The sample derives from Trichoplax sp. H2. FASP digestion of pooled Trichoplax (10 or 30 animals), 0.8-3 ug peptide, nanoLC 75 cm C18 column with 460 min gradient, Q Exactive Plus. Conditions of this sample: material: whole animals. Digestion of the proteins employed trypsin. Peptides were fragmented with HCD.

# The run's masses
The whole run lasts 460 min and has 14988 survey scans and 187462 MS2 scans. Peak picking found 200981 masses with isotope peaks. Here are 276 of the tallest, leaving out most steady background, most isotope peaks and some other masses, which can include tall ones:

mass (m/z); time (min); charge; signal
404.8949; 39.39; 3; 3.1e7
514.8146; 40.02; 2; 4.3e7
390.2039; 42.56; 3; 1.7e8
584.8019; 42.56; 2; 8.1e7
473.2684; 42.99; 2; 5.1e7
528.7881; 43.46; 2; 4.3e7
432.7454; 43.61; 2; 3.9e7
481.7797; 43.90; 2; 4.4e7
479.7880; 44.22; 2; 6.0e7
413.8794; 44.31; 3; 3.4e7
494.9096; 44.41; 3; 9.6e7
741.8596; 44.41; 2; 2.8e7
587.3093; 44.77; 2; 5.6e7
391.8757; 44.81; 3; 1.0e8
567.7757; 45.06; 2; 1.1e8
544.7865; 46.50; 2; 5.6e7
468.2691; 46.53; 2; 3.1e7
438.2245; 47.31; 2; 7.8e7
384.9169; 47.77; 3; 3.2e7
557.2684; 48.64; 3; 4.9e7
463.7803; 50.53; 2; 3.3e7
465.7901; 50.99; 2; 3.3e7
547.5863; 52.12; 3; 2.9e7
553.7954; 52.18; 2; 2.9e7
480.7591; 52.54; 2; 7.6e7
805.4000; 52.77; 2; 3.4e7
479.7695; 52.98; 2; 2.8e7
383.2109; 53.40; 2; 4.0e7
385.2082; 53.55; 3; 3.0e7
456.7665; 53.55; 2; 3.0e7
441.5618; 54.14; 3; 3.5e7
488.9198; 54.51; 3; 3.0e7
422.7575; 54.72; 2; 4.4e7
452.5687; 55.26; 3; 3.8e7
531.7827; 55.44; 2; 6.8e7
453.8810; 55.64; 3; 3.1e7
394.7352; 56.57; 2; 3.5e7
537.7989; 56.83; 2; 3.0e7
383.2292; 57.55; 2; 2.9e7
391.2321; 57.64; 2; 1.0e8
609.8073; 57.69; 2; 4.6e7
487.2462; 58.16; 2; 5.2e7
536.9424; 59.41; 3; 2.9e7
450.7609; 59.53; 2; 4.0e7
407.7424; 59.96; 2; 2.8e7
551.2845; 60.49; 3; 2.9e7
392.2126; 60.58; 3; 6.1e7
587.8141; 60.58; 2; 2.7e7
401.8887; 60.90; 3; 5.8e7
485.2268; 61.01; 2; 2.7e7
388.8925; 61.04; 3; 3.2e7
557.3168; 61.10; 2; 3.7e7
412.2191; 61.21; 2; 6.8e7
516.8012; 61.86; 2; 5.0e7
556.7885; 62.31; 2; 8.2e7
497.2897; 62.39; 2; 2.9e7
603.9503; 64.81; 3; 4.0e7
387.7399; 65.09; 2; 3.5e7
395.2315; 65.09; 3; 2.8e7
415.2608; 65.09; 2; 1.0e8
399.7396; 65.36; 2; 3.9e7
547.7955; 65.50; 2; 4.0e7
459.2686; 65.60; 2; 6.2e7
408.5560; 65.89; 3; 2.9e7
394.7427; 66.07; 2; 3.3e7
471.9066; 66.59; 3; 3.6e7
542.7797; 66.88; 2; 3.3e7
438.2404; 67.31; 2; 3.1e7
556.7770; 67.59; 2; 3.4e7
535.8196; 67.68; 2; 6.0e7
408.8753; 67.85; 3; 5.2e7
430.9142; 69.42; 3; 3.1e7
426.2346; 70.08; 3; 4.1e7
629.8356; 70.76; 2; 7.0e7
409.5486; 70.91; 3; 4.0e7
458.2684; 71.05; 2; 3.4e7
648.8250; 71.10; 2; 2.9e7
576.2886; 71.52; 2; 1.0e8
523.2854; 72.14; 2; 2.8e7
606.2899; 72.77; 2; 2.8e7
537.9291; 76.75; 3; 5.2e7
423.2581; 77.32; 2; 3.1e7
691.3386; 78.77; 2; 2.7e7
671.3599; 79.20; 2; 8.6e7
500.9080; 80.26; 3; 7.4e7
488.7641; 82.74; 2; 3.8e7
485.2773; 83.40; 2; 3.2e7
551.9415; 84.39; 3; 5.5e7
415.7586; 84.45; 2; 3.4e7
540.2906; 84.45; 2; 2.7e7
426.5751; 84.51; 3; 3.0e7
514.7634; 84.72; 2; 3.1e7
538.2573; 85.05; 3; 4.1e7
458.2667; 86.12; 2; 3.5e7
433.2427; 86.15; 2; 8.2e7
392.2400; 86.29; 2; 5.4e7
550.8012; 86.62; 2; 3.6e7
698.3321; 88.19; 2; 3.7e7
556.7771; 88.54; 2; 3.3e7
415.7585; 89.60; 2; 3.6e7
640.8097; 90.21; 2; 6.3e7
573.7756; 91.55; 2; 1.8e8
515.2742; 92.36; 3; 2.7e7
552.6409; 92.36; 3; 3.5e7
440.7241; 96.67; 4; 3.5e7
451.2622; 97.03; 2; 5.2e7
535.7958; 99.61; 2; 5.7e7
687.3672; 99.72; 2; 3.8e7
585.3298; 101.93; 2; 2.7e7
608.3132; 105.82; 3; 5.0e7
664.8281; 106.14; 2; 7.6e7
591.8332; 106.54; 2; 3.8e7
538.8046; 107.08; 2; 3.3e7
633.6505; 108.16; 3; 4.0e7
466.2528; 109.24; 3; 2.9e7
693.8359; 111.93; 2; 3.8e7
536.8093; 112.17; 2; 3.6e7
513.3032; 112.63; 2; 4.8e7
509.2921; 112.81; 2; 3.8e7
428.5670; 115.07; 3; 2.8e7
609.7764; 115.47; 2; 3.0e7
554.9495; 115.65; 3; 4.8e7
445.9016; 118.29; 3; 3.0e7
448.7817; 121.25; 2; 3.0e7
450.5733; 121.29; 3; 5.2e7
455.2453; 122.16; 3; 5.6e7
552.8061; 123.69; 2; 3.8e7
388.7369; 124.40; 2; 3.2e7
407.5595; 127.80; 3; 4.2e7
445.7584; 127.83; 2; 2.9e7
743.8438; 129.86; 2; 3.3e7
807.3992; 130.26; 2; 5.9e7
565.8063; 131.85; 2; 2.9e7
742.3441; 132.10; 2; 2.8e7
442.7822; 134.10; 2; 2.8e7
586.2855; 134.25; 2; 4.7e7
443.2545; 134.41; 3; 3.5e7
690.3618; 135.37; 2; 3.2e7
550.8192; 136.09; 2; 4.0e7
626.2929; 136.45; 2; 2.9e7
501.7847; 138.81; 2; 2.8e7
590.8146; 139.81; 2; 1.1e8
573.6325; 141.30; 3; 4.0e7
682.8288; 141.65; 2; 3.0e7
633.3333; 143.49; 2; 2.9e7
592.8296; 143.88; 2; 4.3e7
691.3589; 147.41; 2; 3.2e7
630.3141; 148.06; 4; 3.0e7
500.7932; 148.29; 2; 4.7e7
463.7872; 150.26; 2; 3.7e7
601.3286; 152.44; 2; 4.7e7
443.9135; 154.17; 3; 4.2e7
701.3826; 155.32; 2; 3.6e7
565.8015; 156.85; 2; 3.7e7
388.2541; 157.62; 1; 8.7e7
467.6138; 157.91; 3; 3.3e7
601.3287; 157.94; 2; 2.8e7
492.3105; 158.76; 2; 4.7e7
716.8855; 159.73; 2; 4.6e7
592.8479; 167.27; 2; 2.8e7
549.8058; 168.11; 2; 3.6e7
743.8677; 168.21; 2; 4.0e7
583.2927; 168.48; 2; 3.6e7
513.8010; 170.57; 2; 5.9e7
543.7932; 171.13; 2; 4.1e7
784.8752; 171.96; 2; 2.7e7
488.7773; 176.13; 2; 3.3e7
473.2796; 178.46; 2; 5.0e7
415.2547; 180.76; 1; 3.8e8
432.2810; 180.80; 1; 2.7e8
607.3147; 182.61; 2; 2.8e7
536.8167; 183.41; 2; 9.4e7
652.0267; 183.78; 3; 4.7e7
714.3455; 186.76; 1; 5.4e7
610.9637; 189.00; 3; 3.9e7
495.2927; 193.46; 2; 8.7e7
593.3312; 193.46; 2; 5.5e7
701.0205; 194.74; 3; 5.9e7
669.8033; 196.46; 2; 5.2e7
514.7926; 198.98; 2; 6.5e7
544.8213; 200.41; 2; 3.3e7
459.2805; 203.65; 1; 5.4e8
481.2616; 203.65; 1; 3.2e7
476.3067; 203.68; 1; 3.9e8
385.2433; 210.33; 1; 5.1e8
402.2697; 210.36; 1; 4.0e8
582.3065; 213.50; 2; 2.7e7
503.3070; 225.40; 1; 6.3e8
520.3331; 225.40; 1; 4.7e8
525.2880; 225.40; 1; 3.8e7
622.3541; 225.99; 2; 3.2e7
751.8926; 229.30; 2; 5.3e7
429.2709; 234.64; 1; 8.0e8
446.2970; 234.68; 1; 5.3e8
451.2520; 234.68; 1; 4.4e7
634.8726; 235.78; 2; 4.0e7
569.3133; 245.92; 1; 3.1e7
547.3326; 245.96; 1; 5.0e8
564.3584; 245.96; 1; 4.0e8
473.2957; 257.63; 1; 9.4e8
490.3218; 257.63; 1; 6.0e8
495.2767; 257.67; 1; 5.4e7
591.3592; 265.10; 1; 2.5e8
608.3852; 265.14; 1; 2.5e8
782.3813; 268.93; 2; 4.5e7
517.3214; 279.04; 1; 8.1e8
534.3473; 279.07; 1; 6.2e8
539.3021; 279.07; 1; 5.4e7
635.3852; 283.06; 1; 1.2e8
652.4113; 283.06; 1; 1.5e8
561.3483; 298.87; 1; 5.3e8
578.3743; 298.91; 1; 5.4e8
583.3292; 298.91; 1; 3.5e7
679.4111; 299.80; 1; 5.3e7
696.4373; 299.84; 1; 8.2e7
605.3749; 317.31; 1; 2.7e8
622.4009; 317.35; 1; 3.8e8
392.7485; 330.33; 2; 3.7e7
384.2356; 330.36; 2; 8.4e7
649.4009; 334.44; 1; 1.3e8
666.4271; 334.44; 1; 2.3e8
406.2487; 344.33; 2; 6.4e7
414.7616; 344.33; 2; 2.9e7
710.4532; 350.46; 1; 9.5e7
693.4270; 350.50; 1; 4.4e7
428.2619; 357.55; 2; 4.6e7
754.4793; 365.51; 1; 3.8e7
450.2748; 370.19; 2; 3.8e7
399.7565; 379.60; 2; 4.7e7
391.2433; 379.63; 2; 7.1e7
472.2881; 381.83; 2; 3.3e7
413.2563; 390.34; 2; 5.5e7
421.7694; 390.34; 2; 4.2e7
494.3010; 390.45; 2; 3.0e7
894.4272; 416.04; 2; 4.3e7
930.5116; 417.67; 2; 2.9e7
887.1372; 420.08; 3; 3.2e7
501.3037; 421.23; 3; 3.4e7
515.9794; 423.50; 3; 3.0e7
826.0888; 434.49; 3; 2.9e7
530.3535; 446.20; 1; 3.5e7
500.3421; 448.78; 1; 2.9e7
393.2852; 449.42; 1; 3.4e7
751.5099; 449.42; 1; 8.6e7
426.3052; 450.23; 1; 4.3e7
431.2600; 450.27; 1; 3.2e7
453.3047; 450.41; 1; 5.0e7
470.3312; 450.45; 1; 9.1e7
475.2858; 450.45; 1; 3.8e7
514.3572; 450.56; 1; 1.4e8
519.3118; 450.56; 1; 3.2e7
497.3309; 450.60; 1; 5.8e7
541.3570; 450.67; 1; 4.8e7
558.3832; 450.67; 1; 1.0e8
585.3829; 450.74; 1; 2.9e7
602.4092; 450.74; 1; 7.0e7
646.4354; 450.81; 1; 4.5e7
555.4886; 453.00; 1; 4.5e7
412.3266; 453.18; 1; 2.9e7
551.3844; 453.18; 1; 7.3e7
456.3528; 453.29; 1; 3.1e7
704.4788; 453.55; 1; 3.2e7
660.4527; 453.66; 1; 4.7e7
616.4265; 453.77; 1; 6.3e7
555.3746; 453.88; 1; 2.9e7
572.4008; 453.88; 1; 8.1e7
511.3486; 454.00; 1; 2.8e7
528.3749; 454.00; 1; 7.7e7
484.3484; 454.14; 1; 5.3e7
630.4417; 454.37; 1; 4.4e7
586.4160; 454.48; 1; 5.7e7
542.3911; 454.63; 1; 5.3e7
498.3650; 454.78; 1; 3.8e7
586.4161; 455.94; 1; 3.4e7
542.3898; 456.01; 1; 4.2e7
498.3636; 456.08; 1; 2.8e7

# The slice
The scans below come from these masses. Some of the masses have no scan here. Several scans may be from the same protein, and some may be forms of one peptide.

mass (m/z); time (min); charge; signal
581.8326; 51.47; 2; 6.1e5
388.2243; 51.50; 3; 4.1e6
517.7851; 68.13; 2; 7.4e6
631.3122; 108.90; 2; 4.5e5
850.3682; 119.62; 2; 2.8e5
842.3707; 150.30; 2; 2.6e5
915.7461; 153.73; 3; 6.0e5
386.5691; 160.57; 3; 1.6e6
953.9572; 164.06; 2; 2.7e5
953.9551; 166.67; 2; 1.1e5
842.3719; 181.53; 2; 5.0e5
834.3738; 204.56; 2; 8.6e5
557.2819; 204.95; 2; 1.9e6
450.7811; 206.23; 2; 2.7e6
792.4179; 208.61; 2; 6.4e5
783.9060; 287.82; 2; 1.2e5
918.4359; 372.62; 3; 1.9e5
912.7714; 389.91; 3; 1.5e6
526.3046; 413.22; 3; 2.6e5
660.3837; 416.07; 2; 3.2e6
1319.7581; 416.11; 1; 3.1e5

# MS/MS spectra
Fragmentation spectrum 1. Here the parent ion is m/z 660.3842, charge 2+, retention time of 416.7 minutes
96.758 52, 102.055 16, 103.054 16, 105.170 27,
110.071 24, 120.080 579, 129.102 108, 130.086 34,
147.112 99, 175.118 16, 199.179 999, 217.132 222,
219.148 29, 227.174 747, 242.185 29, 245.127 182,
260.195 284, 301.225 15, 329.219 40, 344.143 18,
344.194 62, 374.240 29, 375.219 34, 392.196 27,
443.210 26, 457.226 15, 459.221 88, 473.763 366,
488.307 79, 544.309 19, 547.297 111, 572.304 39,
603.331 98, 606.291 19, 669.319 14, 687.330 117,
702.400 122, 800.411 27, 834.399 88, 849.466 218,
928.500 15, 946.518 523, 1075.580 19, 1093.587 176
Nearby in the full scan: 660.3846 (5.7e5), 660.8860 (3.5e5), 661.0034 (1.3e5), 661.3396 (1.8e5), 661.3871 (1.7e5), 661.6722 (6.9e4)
Possible sequences:
- LIFPFVDLDLK - confident, 99%
Source protein: Isocitrate dehydrogenase [NADP] (TRIADDRAFT_35221, B3RKG9, Trichoplax adhaerens)
Ion assignments: 147.112 is y1 | 260.195 is y2 | 375.219 is y3 | 488.307 is y4 | 603.331 is y5 | 702.400 is y6 | 849.466 is y7 | 946.518 is y8 | 473.763 is y8^2+ | 1093.587 is y9 | 547.297 is y9^2+ | 227.174 is b2 | 374.240 is b3 | 129.102 is y1-H2O | 130.086 is y1-NH3 | 242.185 is y2-H2O | 928.500 is y8-H2O | 1075.580 is y9-H2O | 199.179 is a2 | 217.132 is internal FP-CO | 245.127 is internal FP | 344.143 is internal DLD | 344.194 is internal PFV | 392.196 is internal FPF | 443.210 is internal VDLD | 457.226 is internal DLDL | 459.221 is internal PFVD | 572.304 is internal PFVDL | 687.330 is internal PFVDLD | 120.080 is immonium F

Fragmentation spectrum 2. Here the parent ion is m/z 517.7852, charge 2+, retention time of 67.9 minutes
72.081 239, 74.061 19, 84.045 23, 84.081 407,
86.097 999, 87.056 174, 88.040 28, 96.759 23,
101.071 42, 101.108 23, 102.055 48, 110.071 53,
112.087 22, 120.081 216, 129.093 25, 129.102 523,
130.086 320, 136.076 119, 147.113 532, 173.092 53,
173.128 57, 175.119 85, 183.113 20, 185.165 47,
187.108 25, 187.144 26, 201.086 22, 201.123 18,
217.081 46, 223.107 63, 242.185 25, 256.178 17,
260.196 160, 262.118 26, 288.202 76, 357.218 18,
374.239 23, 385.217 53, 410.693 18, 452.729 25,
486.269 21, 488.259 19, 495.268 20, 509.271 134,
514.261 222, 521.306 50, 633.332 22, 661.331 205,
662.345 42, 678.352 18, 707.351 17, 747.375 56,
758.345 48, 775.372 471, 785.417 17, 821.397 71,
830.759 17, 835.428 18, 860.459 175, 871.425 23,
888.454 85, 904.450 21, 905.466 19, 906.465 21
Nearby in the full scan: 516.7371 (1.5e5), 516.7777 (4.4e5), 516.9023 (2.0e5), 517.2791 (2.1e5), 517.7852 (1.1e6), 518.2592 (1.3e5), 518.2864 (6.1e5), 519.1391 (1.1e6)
Possible sequences:
- RVEEFNLK - confident, 99%
Source protein: Isocitrate dehydrogenase [NADP] (TRIADDRAFT_35221, B3RKG9, Trichoplax adhaerens)
Ion assignments: 147.113 is y1 | 260.196 is y2 | 374.239 is y3 | 521.306 is y4 | 256.178 is b2 | 385.217 is b3 | 514.261 is b4 | 661.331 is b5 | 775.372 is b6 | 888.454 is b7 | 129.102 is y1-H2O | 130.086 is y1-NH3 | 242.185 is y2-H2O | 860.459 is y7-H2O | 758.345 is b6-NH3 | 871.425 is b7-NH3 | 486.269 is a4 | 633.332 is a5 | 747.375 is a6 | 509.271 is p-NH3^2+ | 262.118 is internal FN | 72.081 is immonium V | 84.045 is immonium E-H2O | 84.081 is immonium K-NH3 | 86.097 is immonium L/I | 87.056 is immonium N | 101.108 is immonium K | 102.055 is immonium E | 112.087 is immonium R-NH3 | 120.081 is immonium F

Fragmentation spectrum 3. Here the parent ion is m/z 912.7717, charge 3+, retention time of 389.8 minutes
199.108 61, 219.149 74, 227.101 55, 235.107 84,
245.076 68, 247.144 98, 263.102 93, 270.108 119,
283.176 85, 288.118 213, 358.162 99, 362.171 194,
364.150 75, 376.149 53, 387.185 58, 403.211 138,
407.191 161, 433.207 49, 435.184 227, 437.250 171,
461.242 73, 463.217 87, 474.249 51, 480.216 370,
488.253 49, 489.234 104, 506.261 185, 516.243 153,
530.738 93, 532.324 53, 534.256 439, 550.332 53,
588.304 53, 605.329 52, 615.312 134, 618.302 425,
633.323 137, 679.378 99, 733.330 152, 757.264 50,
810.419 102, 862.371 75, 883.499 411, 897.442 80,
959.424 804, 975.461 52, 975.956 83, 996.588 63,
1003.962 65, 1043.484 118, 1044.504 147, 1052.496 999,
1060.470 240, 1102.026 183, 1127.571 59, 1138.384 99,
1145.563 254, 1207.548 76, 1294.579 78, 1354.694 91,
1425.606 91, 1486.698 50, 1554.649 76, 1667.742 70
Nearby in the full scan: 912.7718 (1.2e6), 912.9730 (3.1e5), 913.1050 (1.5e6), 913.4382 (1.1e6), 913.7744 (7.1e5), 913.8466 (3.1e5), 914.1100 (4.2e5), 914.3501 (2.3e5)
Possible sequences:
- ATDFVVPGPGKLEMSFTPEDGSAPMR - confident, 99%
Source protein: Isocitrate dehydrogenase [NADP] (TRIADDRAFT_35221, B3RKG9, Trichoplax adhaerens)
Ion assignments: 403.211 is y3 | 474.249 is y4 | 618.302 is y6 | 733.330 is y7 | 862.371 is y8 | 959.424 is y9 | 480.216 is y9^2+ | 1060.470 is y10 | 530.738 is y10^2+ | 1207.548 is y11 | 1294.579 is y12 | 1425.606 is y13 | 1554.649 is y14 | 1667.742 is y15 | 975.461 is y18^2+ | 1003.962 is y19^2+ | 1052.496 is y20^2+ | 1102.026 is y21^2+ | 288.118 is b3 | 435.184 is b4 | 534.256 is b5 | 633.323 is b6 | 358.162 is y7-H2O^2+ | 1043.484 is y20-H2O^2+ | 270.108 is b3-H2O | 516.243 is b5-H2O | 615.312 is b6-H2O | 407.191 is a4 | 506.261 is a5 | 605.329 is a6 | 199.108 is internal TP | 219.149 is internal FV-CO | 227.101 is internal PE | 235.107 is internal SF | 245.076 is internal ED | 247.144 is internal FV | 263.102 is internal DF | 283.176 is internal PGK | 362.171 is internal DFV | 364.150 is internal TDF | 433.207 is internal SFTP | 437.250 is internal PGPGK | 461.242 is internal DFVV | 463.217 is internal TDFV | 550.332 is internal PGPGKL | 975.956 is y18^2+ isotope

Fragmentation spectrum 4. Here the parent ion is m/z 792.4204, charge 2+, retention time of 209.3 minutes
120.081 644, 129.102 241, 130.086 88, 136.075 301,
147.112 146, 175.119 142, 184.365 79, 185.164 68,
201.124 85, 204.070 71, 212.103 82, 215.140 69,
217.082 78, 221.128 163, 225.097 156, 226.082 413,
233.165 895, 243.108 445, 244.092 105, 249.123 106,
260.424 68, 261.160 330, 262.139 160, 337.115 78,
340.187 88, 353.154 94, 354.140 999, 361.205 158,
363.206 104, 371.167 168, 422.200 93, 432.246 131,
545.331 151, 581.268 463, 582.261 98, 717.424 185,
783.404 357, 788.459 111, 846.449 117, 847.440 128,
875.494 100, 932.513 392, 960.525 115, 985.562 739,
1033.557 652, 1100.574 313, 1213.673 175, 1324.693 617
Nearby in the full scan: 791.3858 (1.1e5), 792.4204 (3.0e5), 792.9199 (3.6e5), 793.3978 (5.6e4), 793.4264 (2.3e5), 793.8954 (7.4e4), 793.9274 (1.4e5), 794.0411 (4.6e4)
Possible sequences:
- QNQLDPELTLAVDK - confident, 99%
Source protein: Uncharacterized protein (TRIADDRAFT_61881, B3SC49, Trichoplax adhaerens)
Ion assignments: 147.112 is y1 | 262.139 is y2 | 361.205 is y3 | 432.246 is y4 | 545.331 is y5 | 985.562 is y9 | 1100.574 is y10 | 1213.673 is y11 | 243.108 is b2 | 371.167 is b3 | 129.102 is y1-H2O | 130.086 is y1-NH3 | 1324.693 is y12-NH3 | 225.097 is b2-H2O | 226.082 is b2-NH3 | 353.154 is b3-H2O | 354.140 is b3-NH3 | 581.268 is b5-H2O | 582.261 is b5-NH3 | 783.404 is p-H2O^2+ | 215.140 is internal LT | 340.187 is internal PEL
Probably co-isolated: FISGFTGSAGTAIVTR, 2+, precursor 792.92. Ions: 175.119 is y1 | 261.160 is b2 | 717.424 is y7 | 788.459 is y8 | 875.494 is y9 | 932.513 is y10 | 1033.557 is y11

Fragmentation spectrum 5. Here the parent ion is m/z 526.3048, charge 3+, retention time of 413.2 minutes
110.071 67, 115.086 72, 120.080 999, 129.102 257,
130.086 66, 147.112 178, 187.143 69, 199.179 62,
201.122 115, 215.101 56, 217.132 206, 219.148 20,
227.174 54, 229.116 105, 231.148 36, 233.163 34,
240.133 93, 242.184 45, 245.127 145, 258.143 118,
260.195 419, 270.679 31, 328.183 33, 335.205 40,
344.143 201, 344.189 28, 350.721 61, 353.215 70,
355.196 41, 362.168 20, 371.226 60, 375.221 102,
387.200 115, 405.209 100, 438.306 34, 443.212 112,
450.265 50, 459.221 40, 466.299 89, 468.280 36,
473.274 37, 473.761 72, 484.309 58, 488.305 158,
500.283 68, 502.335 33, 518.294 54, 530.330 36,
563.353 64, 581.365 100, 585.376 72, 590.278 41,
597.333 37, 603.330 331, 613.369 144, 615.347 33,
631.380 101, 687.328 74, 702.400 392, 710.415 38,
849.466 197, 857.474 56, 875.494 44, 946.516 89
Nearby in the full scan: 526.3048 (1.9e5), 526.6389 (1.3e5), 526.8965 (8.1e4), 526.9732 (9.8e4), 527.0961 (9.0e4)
Compared with scan 1, the neutral mass is about 257.14 Da heavier. Shared peaks include that scan's y2, y3, y4, y5, y6, y7, y8 and y8^2+. Moved by the same mass: that scan's b2 to 484.309 (b4 here), b3 to 631.380 (b5 here).
Possible sequences:
- EKLIFPFVDLDLK - confident, 99%
Source protein: Isocitrate dehydrogenase [NADP] (TRIADDRAFT_35221, B3RKG9, Trichoplax adhaerens)
Ion assignments: 147.112 is y1 | 260.195 is y2 | 375.221 is y3 | 488.305 is y4 | 603.330 is y5 | 702.400 is y6 | 849.466 is y7 | 946.516 is y8 | 473.761 is y8^2+ | 258.143 is b2 | 371.226 is b3 | 484.309 is b4 | 631.380 is b5 | 875.494 is b7 | 129.102 is y1-H2O | 130.086 is y1-NH3 | 242.184 is y2-H2O | 240.133 is b2-H2O | 353.215 is b3-H2O | 466.299 is b4-H2O | 613.369 is b5-H2O | 710.415 is b6-H2O | 199.179 is internal LI-CO | 201.122 is internal DL-CO | 215.101 is internal VD | 217.132 is internal FP-CO | 227.174 is internal LI | 229.116 is internal DL | 245.127 is internal FP | 328.183 is internal VDL | 344.143 is internal DLD | 362.168 is internal FVD | 443.212 is internal VDLD | 459.221 is internal PFVD | 502.335 is internal KLIF | 687.328 is internal PFVDLD | 120.080 is immonium F

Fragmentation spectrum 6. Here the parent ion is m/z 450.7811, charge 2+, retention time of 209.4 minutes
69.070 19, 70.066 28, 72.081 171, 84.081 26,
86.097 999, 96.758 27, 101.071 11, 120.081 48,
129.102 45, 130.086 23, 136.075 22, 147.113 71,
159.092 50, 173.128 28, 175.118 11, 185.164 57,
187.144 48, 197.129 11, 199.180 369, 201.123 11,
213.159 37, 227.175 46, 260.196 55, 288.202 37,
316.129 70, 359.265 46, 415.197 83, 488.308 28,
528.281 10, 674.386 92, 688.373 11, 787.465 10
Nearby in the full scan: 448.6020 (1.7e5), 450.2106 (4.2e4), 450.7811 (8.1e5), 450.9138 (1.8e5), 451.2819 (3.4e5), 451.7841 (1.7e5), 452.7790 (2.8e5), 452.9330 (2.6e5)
Possible sequences:
- IIWEVIK - confident, 99%
Source protein: Isocitrate dehydrogenase [NADP] (TRIADDRAFT_35221, B3RKG9, Trichoplax adhaerens)
Ion assignments: 147.113 is y1 | 260.196 is y2 | 359.265 is y3 | 488.308 is y4 | 674.386 is y5 | 787.465 is y6 | 227.175 is b2 | 129.102 is y1-H2O | 130.086 is y1-NH3 | 199.180 is a2 | 185.164 is internal VI-CO | 213.159 is internal VI | 316.129 is internal WE | 415.197 is internal WEV | 528.281 is internal IWEV | 72.081 is immonium V | 84.081 is immonium K-NH3 | 86.097 is immonium L/I | 159.092 is immonium W

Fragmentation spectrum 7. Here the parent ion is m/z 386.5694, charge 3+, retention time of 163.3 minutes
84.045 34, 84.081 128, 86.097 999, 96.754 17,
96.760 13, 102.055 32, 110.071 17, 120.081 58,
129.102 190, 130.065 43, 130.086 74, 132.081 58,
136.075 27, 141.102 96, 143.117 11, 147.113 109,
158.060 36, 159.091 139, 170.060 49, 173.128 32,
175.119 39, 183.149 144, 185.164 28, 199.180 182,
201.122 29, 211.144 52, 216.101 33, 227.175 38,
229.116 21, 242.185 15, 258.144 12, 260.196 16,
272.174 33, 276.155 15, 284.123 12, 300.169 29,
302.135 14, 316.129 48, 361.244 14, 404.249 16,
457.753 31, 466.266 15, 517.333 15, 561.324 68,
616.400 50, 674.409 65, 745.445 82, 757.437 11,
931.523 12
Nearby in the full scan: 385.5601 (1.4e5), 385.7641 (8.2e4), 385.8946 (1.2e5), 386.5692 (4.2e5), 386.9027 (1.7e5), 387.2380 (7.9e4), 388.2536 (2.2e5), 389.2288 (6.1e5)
Against scan 6, this peptide measures about 257.14 Da heavier. Recurring here: scan 6's b2 and y1. Moved by the same mass: that scan's y2 to 517.333 (y4 here), y3 to 616.400 (y5 here), y4 to 745.445 (y6 here), y5 to 931.523 (y7 here).
Possible sequences:
- IIWEVIKEK - confident, 99%
Source protein: Isocitrate dehydrogenase [NADP] (TRIADDRAFT_35221, B3RKG9, Trichoplax adhaerens)
Ion assignments: 147.113 is y1 | 276.155 is y2 | 404.249 is y3 | 517.333 is y4 | 616.400 is y5 | 745.445 is y6 | 931.523 is y7 | 466.266 is y7^2+ | 227.175 is b2 | 129.102 is y1-H2O | 130.086 is y1-NH3 | 258.144 is y2-H2O | 457.753 is y7-NH3^2+ | 199.180 is a2 | 201.122 is internal EV-CO | 229.116 is internal EV | 242.185 is internal IK | 272.174 is internal IW-CO | 300.169 is internal IW | 316.129 is internal WE | 84.045 is immonium E-H2O | 84.081 is immonium K-NH3 | 86.097 is immonium L/I | 102.055 is immonium E | 159.091 is immonium W

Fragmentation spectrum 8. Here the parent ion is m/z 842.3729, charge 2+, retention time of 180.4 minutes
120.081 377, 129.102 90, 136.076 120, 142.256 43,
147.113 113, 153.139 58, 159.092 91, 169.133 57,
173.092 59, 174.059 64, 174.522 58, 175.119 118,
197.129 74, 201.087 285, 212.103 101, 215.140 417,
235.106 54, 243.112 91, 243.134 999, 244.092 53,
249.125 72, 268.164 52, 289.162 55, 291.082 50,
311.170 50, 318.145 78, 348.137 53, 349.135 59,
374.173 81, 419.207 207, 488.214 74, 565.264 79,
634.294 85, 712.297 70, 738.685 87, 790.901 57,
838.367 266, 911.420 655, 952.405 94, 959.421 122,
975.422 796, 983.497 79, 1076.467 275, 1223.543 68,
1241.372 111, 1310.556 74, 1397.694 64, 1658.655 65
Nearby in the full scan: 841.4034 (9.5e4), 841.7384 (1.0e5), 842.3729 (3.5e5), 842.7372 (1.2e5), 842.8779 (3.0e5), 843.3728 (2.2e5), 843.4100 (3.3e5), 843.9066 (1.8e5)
Possible sequences:
- LEMSFTPEDGSAPM[Oxidation]R - confident, 99%
Source protein: Isocitrate dehydrogenase [NADP] (TRIADDRAFT_35221, B3RKG9, Trichoplax adhaerens)
Ion assignments: 175.119 is y1 | 419.207 is y3 | 634.294 is y6 | 975.422 is y9 | 488.214 is y9^2+ | 1076.467 is y10 | 1223.543 is y11 | 1310.556 is y12 | 243.134 is b2 | 374.173 is b3 | 911.420 is y9-CH4SO | 712.297 is y13-H2O^2+ | 215.140 is a2 | 235.106 is internal SF | 249.125 is internal FT | 120.081 is immonium F

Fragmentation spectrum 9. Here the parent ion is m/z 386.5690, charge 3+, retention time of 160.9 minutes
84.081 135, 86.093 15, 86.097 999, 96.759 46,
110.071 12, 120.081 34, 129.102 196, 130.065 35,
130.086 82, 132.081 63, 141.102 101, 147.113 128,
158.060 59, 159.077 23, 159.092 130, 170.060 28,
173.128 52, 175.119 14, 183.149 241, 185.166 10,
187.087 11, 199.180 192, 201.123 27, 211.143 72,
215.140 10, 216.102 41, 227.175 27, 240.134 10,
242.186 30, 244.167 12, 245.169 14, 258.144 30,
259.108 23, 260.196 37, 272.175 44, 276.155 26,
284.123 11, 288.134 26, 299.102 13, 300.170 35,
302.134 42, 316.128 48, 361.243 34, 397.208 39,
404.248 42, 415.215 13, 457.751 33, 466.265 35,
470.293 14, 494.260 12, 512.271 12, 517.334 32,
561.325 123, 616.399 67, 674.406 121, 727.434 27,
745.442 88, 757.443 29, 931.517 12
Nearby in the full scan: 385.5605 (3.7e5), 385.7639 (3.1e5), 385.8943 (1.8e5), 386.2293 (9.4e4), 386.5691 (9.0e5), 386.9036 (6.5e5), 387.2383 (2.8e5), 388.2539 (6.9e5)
The same precursor as scan 7, but 2 min earlier. The peaks in common include scan 7's y1, y2, y3, y4, y5, y6, y7 and y7^2+.
Possible sequences:
- IIWEVIKEK - confident, 99%
Source protein: Isocitrate dehydrogenase [NADP] (TRIADDRAFT_35221, B3RKG9, Trichoplax adhaerens)
Ion assignments: 147.113 is y1 | 276.155 is y2 | 404.248 is y3 | 517.334 is y4 | 616.399 is y5 | 745.442 is y6 | 931.517 is y7 | 466.265 is y7^2+ | 227.175 is b2 | 129.102 is y1-H2O | 130.086 is y1-NH3 | 258.144 is y2-H2O | 727.434 is y6-H2O | 457.751 is y7-NH3^2+ | 199.180 is a2 | 242.186 is internal IK | 272.175 is internal IW-CO | 288.134 is internal WE-CO | 300.170 is internal IW | 316.128 is internal WE | 470.293 is internal EVIK | 84.081 is immonium K-NH3 | 86.097 is immonium L/I | 159.092 is immonium W

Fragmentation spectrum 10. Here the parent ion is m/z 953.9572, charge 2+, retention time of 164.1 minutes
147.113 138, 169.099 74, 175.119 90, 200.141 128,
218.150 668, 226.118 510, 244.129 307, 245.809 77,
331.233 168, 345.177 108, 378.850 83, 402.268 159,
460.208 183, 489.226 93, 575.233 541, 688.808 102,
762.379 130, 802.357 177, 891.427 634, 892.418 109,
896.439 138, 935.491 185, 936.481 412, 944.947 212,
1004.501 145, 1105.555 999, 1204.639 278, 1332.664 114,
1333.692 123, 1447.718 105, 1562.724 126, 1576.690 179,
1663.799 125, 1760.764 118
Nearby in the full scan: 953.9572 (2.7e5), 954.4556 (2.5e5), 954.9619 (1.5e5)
Possible sequences:
- DKTDDQVTIEC[Carbamidomethyl]AEAIAK - confident, 99%
Source protein: Isocitrate dehydrogenase [NADP] (TRIADDRAFT_35221, B3RKG9, Trichoplax adhaerens)
Ion assignments: 147.113 is y1 | 218.150 is y2 | 331.233 is y3 | 402.268 is y4 | 762.379 is y7 | 891.427 is y8 | 1004.501 is y9 | 1105.555 is y10 | 1204.639 is y11 | 1332.664 is y12 | 1447.718 is y13 | 1562.724 is y14 | 1663.799 is y15 | 896.439 is y16^2+ | 244.129 is b2 | 345.177 is b3 | 460.208 is b4 | 575.233 is b5 | 802.357 is b7 | 688.808 is b12^2+ | 1576.690 is b14 | 200.141 is y2-H2O | 226.118 is b2-H2O | 944.947 is p-H2O^2+

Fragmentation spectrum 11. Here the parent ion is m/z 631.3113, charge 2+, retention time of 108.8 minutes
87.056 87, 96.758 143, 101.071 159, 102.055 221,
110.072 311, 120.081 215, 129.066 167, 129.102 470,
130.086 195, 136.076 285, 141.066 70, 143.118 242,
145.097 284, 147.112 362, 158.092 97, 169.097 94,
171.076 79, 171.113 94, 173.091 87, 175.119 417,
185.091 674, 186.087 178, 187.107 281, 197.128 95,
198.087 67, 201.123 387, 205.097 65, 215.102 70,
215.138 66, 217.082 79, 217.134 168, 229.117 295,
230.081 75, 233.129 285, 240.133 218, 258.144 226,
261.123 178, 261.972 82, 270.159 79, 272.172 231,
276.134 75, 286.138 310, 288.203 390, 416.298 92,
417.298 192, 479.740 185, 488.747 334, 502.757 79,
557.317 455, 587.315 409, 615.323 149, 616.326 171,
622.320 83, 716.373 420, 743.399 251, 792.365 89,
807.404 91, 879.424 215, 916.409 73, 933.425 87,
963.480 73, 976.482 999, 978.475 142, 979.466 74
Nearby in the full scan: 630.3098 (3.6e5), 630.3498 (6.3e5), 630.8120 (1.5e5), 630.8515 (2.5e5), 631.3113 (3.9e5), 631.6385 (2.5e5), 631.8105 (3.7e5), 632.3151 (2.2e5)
Possible sequences:
- [Acetyl]-AATPYTSQQPR - confident, 99%
Source protein: MARVEL domain-containing protein (TRIADDRAFT_56022, B3RTR8, Trichoplax adhaerens)
Ion assignments: 175.119 is y1 | 272.172 is y2 | 615.323 is y5 | 716.373 is y6 | 879.424 is y7 | 976.482 is y8 | 488.747 is y8^2+ | 185.091 is b2 | 286.138 is b3 | 158.092 is y1-NH3 | 479.740 is y8-H2O^2+ | 258.144 is a3 | 101.071 is immonium Q | 136.076 is immonium Y

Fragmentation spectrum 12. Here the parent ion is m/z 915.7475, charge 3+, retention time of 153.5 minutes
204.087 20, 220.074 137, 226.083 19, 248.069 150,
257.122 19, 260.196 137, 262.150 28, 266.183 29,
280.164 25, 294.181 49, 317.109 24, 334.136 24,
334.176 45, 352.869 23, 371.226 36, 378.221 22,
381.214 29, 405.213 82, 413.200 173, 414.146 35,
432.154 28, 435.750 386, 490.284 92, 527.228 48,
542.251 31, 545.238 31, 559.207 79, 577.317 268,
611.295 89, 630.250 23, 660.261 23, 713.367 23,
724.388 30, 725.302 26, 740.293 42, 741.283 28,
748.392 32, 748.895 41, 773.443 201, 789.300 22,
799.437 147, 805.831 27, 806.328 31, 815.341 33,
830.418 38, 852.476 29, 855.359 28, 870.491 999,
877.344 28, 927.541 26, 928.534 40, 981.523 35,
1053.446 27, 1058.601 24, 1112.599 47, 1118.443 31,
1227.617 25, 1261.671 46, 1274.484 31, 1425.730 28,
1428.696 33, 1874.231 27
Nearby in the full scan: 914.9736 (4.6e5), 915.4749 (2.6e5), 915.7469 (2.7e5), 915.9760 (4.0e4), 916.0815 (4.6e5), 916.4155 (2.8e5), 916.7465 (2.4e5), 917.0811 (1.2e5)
Possible sequences:
- C[Carbamidomethyl]SPSLDESNQQANSDNQPPVSTELK - confident, 99%
Source protein: Uncharacterized protein (TRIADDRAFT_61881, B3SC49, Trichoplax adhaerens)
Ion assignments: 260.196 is y2 | 490.284 is y4 | 577.317 is y5 | 773.443 is y7 | 870.491 is y8 | 435.750 is y8^2+ | 1112.599 is y10 | 1227.617 is y11 | 1428.696 is y13 | 248.069 is b2 | 432.154 is b4 | 545.238 is b5 | 660.261 is b6 | 789.300 is b7 | 1118.443 is b10 | 371.226 is y3-H2O | 378.221 is y7-H2O^2+ | 852.476 is y8-H2O | 981.523 is y9-NH3 | 414.146 is b4-H2O | 527.228 is b5-H2O | 220.074 is a2 | 257.122 is internal QQ | 294.181 is internal PPV | 317.109 is internal NSD | 381.214 is internal PPVS | 413.200 is internal PSLD
Probably co-isolated: GIYAYGFEKPSAIQQR, 2+, precursor 914.47. Ions: 334.176 is b3 | 405.213 is b4 | 799.437 is y7 | 927.541 is y8

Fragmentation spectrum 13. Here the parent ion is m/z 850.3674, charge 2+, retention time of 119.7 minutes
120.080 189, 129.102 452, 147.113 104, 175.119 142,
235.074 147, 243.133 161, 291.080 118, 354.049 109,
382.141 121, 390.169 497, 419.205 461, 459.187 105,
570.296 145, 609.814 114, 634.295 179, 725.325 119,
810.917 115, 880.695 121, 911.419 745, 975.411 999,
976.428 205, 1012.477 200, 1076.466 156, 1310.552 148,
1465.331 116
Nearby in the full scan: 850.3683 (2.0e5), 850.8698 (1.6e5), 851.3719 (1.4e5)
Compared with scan 8, the neutral mass is about 15.99 Da heavier. The peaks in common include scan 8's b2, y1, y3, y6, y9, y10 and y12. Moved by the same mass: that scan's b3 to 390.169.
Possible sequences:
- LEM[Oxidation]SFTPEDGSAPM[Oxidation]R - confident, 99%
Source protein: Isocitrate dehydrogenase [NADP] (TRIADDRAFT_35221, B3RKG9, Trichoplax adhaerens)
Ion assignments: 175.119 is y1 | 419.205 is y3 | 634.295 is y6 | 975.411 is y9 | 1076.466 is y10 | 1310.552 is y12 | 243.133 is b2 | 390.169 is b3 | 725.325 is b6 | 570.296 is y6-CH4SO | 911.419 is y9-CH4SO | 459.187 is b4-H2O | 235.074 is internal M[Oxidation]S | 382.141 is internal M[Oxidation]SF | 120.080 is immonium F

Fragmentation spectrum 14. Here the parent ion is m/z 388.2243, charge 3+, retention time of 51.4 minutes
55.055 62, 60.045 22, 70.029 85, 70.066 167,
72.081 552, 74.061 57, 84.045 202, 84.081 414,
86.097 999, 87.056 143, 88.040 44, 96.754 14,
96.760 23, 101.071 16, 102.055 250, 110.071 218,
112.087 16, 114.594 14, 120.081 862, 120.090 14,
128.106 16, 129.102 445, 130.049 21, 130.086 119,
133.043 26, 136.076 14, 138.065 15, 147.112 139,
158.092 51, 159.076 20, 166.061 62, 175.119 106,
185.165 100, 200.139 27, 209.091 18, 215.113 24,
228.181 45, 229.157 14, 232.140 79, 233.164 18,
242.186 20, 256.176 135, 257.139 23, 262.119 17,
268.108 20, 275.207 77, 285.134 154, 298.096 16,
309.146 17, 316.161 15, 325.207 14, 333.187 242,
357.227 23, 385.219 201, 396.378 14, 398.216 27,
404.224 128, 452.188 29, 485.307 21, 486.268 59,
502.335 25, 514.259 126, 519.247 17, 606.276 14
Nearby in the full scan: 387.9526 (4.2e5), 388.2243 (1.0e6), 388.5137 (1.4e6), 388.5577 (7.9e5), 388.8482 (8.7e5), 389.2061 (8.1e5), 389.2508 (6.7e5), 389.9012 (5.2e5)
Relative to scan 2, the neutral mass is about 128.10 Da heavier. Shared peaks include scan 2's b2, b3, b4 and y1. Moved by the same mass: that scan's y3 to 502.335 (y4 here).
Possible sequences:
- RVEEFNLKK - confident, 98%
Source protein: Isocitrate dehydrogenase [NADP] (TRIADDRAFT_35221, B3RKG9, Trichoplax adhaerens)
Ion assignments: 147.112 is y1 | 74.061 is y1^2+ | 275.207 is y2 | 502.335 is y4 | 325.207 is y5^2+ | 256.176 is b2 | 385.219 is b3 | 514.259 is b4 | 129.102 is y1-H2O | 130.086 is y1-NH3 | 485.307 is y4-NH3 | 120.081 is b2-NH3^2+ | 228.181 is a2 | 357.227 is a3 | 486.268 is a4 | 242.186 is internal LK | 262.119 is internal FN | 72.081 is immonium V | 84.045 is immonium E-H2O | 84.081 is immonium K-NH3 | 86.097 is immonium L/I | 87.056 is immonium N | 102.055 is immonium E | 112.087 is immonium R-NH3

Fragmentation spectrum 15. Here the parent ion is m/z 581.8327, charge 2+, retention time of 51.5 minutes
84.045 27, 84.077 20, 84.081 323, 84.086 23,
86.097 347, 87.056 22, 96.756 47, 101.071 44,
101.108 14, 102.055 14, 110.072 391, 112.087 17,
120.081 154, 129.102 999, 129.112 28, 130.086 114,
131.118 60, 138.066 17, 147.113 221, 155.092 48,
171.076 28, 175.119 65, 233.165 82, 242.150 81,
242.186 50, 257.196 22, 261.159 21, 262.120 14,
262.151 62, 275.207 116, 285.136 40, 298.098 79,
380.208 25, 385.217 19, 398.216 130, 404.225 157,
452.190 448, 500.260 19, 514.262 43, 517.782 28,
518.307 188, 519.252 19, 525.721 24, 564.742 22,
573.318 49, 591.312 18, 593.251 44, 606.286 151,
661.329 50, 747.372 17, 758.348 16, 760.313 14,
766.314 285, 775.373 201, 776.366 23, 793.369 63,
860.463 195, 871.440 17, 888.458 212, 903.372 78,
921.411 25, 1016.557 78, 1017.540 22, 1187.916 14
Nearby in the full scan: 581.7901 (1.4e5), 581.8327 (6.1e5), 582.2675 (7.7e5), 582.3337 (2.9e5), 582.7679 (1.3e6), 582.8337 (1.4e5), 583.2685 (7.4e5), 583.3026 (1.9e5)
The same neutral mass as scan 14, at another charge and at about the same time. Recurring here: scan 14's b3, b4, y1 and y2.
Possible sequences:
- RVEEFNLKK - confident, 99%
Source protein: Isocitrate dehydrogenase [NADP] (TRIADDRAFT_35221, B3RKG9, Trichoplax adhaerens)
Ion assignments: 147.113 is y1 | 275.207 is y2 | 385.217 is b3 | 514.262 is b4 | 661.329 is b5 | 775.373 is b6 | 888.458 is b7 | 1016.557 is b8 | 129.102 is y1-H2O | 130.086 is y1-NH3 | 257.196 is y2-H2O | 758.348 is b6-NH3 | 129.112 is a1 | 860.463 is a7 | 573.318 is p-NH3^2+ | 84.045 is immonium E-H2O | 84.081 is immonium K-NH3 | 86.097 is immonium L/I | 87.056 is immonium N | 101.108 is immonium K | 102.055 is immonium E | 112.087 is immonium R-NH3 | 120.081 is immonium F

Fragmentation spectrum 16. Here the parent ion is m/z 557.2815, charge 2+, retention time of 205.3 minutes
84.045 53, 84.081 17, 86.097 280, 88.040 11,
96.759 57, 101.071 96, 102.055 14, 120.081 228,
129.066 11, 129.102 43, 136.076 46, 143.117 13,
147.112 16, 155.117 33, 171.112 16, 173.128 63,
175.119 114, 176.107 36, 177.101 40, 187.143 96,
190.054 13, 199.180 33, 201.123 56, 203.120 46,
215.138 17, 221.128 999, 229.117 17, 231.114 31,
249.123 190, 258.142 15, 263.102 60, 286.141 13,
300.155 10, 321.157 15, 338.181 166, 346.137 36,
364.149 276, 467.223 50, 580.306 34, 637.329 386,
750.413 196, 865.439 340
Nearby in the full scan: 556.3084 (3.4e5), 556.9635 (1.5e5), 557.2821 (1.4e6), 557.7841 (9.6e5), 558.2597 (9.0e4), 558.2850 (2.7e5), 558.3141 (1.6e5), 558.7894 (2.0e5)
Possible sequences:
- TFDLGIEYR - confident, 99%
Source protein: Isocitrate dehydrogenase [NADP] (TRIADDRAFT_35221, B3RKG9, Trichoplax adhaerens)
Ion assignments: 175.119 is y1 | 338.181 is y2 | 467.223 is y3 | 580.306 is y4 | 637.329 is y5 | 750.413 is y6 | 865.439 is y7 | 249.123 is b2 | 364.149 is b3 | 321.157 is y2-NH3 | 231.114 is b2-H2O | 346.137 is b3-H2O | 221.128 is a2 | 143.117 is internal LG-CO | 171.112 is internal LG | 201.123 is internal DL-CO | 229.117 is internal DL | 263.102 is internal FD | 286.141 is internal DLG | 300.155 is internal GIE | 84.045 is immonium E-H2O | 86.097 is immonium L/I | 88.040 is immonium D | 102.055 is immonium E | 120.081 is immonium F | 136.076 is immonium Y

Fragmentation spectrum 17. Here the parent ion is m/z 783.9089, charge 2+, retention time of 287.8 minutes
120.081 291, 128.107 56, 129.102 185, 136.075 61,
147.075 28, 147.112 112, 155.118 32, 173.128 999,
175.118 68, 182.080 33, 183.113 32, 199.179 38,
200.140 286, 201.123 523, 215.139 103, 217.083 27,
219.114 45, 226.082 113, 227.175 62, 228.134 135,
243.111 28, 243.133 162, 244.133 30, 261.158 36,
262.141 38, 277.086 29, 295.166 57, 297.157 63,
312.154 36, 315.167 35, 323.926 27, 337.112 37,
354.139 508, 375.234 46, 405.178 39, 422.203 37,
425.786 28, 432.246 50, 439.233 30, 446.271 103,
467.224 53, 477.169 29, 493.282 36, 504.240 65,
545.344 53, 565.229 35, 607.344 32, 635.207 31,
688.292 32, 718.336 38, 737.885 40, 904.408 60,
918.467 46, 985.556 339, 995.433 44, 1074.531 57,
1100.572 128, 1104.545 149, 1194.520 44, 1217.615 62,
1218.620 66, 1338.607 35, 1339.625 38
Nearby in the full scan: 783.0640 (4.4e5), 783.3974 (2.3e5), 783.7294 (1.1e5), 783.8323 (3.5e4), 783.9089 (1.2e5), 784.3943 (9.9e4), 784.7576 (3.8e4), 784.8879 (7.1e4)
Against scan 4, this peptide measures about 17.02 Da lighter. Recurring here: that scan's y1, y2, y4, y9 and y10. Moved by the same mass: that scan's b2 to 226.082, b3 to 354.139.
Possible sequences:
- [Gln->pyro-Glu]-QNQLDPELTLAVDK - fairly confident, 90%
Source protein: Uncharacterized protein (TRIADDRAFT_61881, B3SC49, Trichoplax adhaerens)
Ion assignments: 147.112 is y1 | 262.141 is y2 | 432.246 is y4 | 985.556 is y9 | 493.282 is y9^2+ | 1100.572 is y10 | 607.344 is y11^2+ | 226.082 is b2 | 354.139 is b3 | 467.224 is b4 | 129.102 is y1-H2O | 244.133 is y2-H2O | 337.112 is b3-NH3 | 565.229 is b5-NH3 | 904.408 is b8-NH3 | 439.233 is a4

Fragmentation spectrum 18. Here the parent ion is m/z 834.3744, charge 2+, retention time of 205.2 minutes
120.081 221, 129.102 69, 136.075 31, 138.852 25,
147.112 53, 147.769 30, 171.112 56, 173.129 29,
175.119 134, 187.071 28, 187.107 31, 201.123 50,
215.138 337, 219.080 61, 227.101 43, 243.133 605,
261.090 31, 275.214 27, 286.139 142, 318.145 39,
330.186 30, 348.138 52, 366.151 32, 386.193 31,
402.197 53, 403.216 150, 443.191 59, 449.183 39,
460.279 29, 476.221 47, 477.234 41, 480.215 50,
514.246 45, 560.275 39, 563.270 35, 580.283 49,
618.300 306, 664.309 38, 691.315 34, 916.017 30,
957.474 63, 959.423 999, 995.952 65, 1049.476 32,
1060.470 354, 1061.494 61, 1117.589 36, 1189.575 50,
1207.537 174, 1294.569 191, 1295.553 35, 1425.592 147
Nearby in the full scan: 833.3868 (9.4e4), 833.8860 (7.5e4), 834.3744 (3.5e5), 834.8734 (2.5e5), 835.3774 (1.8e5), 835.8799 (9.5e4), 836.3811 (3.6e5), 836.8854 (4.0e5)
Relative to scan 8, the neutral mass is about 16.00 Da lighter. The peaks in common include that scan's b2 and y1. Shifted by that mass, divided by the ion's charge: scan 8's y6 to 618.300, y9 to 959.423, y9^2+ to 480.215, y10 to 1060.470, y11 to 1207.537.
Possible sequences:
- LEMSFTPEDGSAPMR - confident, 99%
Source protein: Isocitrate dehydrogenase [NADP] (TRIADDRAFT_35221, B3RKG9, Trichoplax adhaerens)
Ion assignments: 175.119 is y1 | 618.300 is y6 | 959.423 is y9 | 480.215 is y9^2+ | 1060.470 is y10 | 1207.537 is y11 | 1294.569 is y12 | 243.133 is b2 | 443.191 is b4-H2O | 691.315 is b6-H2O | 215.138 is a2 | 219.080 is internal MS | 227.101 is internal PE | 261.090 is internal EM | 120.081 is immonium F

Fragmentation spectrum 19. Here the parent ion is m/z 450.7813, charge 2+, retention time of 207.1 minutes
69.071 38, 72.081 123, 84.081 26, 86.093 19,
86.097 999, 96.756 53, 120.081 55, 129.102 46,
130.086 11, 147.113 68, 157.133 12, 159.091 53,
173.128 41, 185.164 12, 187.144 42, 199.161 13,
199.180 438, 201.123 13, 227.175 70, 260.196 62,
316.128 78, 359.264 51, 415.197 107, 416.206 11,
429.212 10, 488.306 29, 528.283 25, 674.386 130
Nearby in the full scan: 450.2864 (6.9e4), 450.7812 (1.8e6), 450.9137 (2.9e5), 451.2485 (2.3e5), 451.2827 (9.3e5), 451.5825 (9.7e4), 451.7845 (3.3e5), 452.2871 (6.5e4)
The same precursor as scan 6, but 2 min earlier. Shared peaks include that scan's b2, y1, y2, y3, y4 and y5.
Possible sequences:
- IIWEVIK - confident, 99%
Source protein: Isocitrate dehydrogenase [NADP] (TRIADDRAFT_35221, B3RKG9, Trichoplax adhaerens)
Ion assignments: 147.113 is y1 | 260.196 is y2 | 359.264 is y3 | 488.306 is y4 | 674.386 is y5 | 227.175 is b2 | 129.102 is y1-H2O | 130.086 is y1-NH3 | 199.180 is a2 | 316.128 is internal WE | 415.197 is internal WEV | 429.212 is internal IWE | 528.283 is internal IWEV | 72.081 is immonium V | 84.081 is immonium K-NH3 | 86.097 is immonium L/I | 159.091 is immonium W

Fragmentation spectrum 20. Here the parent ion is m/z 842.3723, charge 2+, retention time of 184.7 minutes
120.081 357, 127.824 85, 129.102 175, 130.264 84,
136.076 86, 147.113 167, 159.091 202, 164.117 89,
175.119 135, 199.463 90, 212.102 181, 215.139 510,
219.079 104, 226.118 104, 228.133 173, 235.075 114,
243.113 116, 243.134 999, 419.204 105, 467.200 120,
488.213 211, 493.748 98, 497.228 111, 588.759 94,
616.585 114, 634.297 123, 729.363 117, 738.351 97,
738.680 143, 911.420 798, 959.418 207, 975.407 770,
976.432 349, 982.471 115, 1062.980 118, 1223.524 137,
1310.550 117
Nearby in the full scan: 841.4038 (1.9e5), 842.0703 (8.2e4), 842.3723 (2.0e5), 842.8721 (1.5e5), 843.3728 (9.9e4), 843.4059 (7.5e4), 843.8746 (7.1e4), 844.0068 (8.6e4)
The same precursor as scan 8, but 4 min later. Shared peaks include scan 8's b2, y1, y3, y6, y9, y9^2+, y11 and y12.
Possible sequences:
- LEMSFTPEDGSAPM[Oxidation]R - confident, 99%
Source protein: Isocitrate dehydrogenase [NADP] (TRIADDRAFT_35221, B3RKG9, Trichoplax adhaerens)
Ion assignments: 175.119 is y1 | 419.204 is y3 | 634.297 is y6 | 975.407 is y9 | 488.213 is y9^2+ | 1223.524 is y11 | 1310.550 is y12 | 243.134 is b2 | 911.420 is y9-CH4SO | 215.139 is a2 | 219.079 is internal MS | 120.081 is immonium F

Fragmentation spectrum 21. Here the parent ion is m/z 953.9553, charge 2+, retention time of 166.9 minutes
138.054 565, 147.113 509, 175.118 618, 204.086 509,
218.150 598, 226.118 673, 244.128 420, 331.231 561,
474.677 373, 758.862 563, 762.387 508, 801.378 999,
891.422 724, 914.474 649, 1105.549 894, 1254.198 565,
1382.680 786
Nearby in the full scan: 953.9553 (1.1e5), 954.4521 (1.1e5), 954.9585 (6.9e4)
The same precursor as scan 10, but 3 min later. The peaks in common include scan 10's b2, y1, y2, y3, y7, y8 and y10.
Possible sequences:
- DKTDDQVTIEC[Carbamidomethyl]AEAIAK - fairly confident, 90%
Source protein: Isocitrate dehydrogenase [NADP] (TRIADDRAFT_35221, B3RKG9, Trichoplax adhaerens)
Ion assignments: 147.113 is y1 | 218.150 is y2 | 331.231 is y3 | 762.387 is y7 | 891.422 is y8 | 1105.549 is y10 | 244.128 is b2 | 226.118 is b2-H2O

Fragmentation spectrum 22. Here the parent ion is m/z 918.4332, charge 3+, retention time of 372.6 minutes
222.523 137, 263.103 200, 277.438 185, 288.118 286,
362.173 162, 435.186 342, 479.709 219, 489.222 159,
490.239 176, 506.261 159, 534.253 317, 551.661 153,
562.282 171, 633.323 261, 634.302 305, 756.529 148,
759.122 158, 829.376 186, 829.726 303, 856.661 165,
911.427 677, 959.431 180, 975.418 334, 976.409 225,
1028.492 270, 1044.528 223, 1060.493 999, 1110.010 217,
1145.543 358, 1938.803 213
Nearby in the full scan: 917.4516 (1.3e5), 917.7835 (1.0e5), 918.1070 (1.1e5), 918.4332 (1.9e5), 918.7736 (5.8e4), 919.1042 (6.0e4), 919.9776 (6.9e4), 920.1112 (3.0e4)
Possible sequences:
- ATDFVVPGPGKLEMSFTPEDGSAPM[Oxidation]R with an M+1 precursor - fairly confident, 90%
Source protein: Isocitrate dehydrogenase [NADP] (TRIADDRAFT_35221, B3RKG9, Trichoplax adhaerens)
Ion assignments: 490.239 is y4 | 634.302 is y6 | 975.418 is y9 | 1060.493 is y20^2+ | 1110.010 is y21^2+ | 288.118 is b3 | 435.186 is b4 | 534.253 is b5 | 633.323 is b6 | 1028.492 is y20-CH4SO^2+ | 506.261 is a5 | 263.103 is internal DF

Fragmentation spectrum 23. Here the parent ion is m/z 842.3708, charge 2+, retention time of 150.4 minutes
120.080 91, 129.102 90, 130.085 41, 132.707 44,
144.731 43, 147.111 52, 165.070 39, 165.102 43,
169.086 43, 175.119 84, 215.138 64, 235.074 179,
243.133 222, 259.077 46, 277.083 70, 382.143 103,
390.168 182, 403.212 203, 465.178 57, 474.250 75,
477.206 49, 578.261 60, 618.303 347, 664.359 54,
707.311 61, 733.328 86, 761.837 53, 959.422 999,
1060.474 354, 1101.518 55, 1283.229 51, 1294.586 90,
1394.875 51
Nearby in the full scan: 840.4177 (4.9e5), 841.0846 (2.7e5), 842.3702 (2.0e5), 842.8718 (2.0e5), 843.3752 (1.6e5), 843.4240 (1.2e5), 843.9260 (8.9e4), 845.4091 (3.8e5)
Against scan 13, this peptide measures about 15.99 Da lighter. Recurring here: scan 13's b2, b3 and y1. Shifted by that mass: scan 13's y3 to 403.212, y6 to 618.303, y9 to 959.422, y10 to 1060.474, y12 to 1294.586.
Possible sequences:
- LEM[Oxidation]SFTPEDGSAPMR - confident, 99%
Source protein: Isocitrate dehydrogenase [NADP] (TRIADDRAFT_35221, B3RKG9, Trichoplax adhaerens)
Ion assignments: 175.119 is y1 | 403.212 is y3 | 474.250 is y4 | 618.303 is y6 | 733.328 is y7 | 959.422 is y9 | 1060.474 is y10 | 1294.586 is y12 | 243.133 is b2 | 390.168 is b3 | 477.206 is b4 | 707.311 is b6-H2O | 215.138 is a2 | 235.074 is internal M[Oxidation]S | 259.077 is internal EM[Oxidation]-H2O | 277.083 is internal EM[Oxidation] | 382.143 is internal M[Oxidation]SF | 120.080 is immonium F

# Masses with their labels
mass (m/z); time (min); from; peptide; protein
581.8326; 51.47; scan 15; RVEEFNLKK; Isocitrate dehydrogenase [NADP] (B3RKG9)
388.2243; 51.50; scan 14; RVEEFNLKK; Isocitrate dehydrogenase [NADP] (B3RKG9)
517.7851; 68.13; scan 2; RVEEFNLK; Isocitrate dehydrogenase [NADP] (B3RKG9)
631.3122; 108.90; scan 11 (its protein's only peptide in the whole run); [Acetyl]-AATPYTSQQPR; MARVEL domain-containing protein (B3RTR8) (rests on one peptide)
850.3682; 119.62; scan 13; LEM[Oxidation]SFTPEDGSAPM[Oxidation]R; Isocitrate dehydrogenase [NADP] (B3RKG9)
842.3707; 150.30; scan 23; LEM[Oxidation]SFTPEDGSAPMR; Isocitrate dehydrogenase [NADP] (B3RKG9)
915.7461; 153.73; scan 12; C[Carbamidomethyl]SPSLDESNQQANSDNQPPVSTELK; Uncharacterized protein (B3SC49)
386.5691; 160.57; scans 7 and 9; IIWEVIKEK; Isocitrate dehydrogenase [NADP] (B3RKG9)
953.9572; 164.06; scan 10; DKTDDQVTIEC[Carbamidomethyl]AEAIAK; Isocitrate dehydrogenase [NADP] (B3RKG9)
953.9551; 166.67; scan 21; DKTDDQVTIEC[Carbamidomethyl]AEAIAK; Isocitrate dehydrogenase [NADP] (B3RKG9)
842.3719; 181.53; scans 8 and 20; LEMSFTPEDGSAPM[Oxidation]R; Isocitrate dehydrogenase [NADP] (B3RKG9)
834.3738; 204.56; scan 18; LEMSFTPEDGSAPMR; Isocitrate dehydrogenase [NADP] (B3RKG9)
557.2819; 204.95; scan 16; TFDLGIEYR; Isocitrate dehydrogenase [NADP] (B3RKG9)
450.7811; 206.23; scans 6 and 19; IIWEVIK; Isocitrate dehydrogenase [NADP] (B3RKG9)
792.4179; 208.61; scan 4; QNQLDPELTLAVDK; Uncharacterized protein (B3SC49)
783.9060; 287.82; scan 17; [Gln->pyro-Glu]-QNQLDPELTLAVDK; Uncharacterized protein (B3SC49)
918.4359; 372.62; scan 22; ATDFVVPGPGKLEMSFTPEDGSAPM[Oxidation]R with an M+1 precursor; Isocitrate dehydrogenase [NADP] (B3RKG9)
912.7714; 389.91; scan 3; ATDFVVPGPGKLEMSFTPEDGSAPMR; Isocitrate dehydrogenase [NADP] (B3RKG9)
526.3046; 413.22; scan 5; EKLIFPFVDLDLK; Isocitrate dehydrogenase [NADP] (B3RKG9)
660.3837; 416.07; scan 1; LIFPFVDLDLK; Isocitrate dehydrogenase [NADP] (B3RKG9)
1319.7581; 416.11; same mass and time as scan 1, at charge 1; LIFPFVDLDLK; Isocitrate dehydrogenase [NADP] (B3RKG9)

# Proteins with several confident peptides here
- Scans 1, 2, 3, 5, 6, 7, 8, 9, 10, 13, 14, 15, 16, 18, 19, 20, 21, 22 and 23: 10 peptides of Isocitrate dehydrogenase [NADP] (TRIADDRAFT_35221, B3RKG9, Trichoplax adhaerens). These scans cover residues 4-49, 65-73 and 124-149 of its 397 residues.
- Scans 4, 12 and 17: 2 peptides of Uncharacterized protein (TRIADDRAFT_61881, B3SC49, Trichoplax adhaerens). These scans cover residues 101-125 and 200-213 of its 257 residues.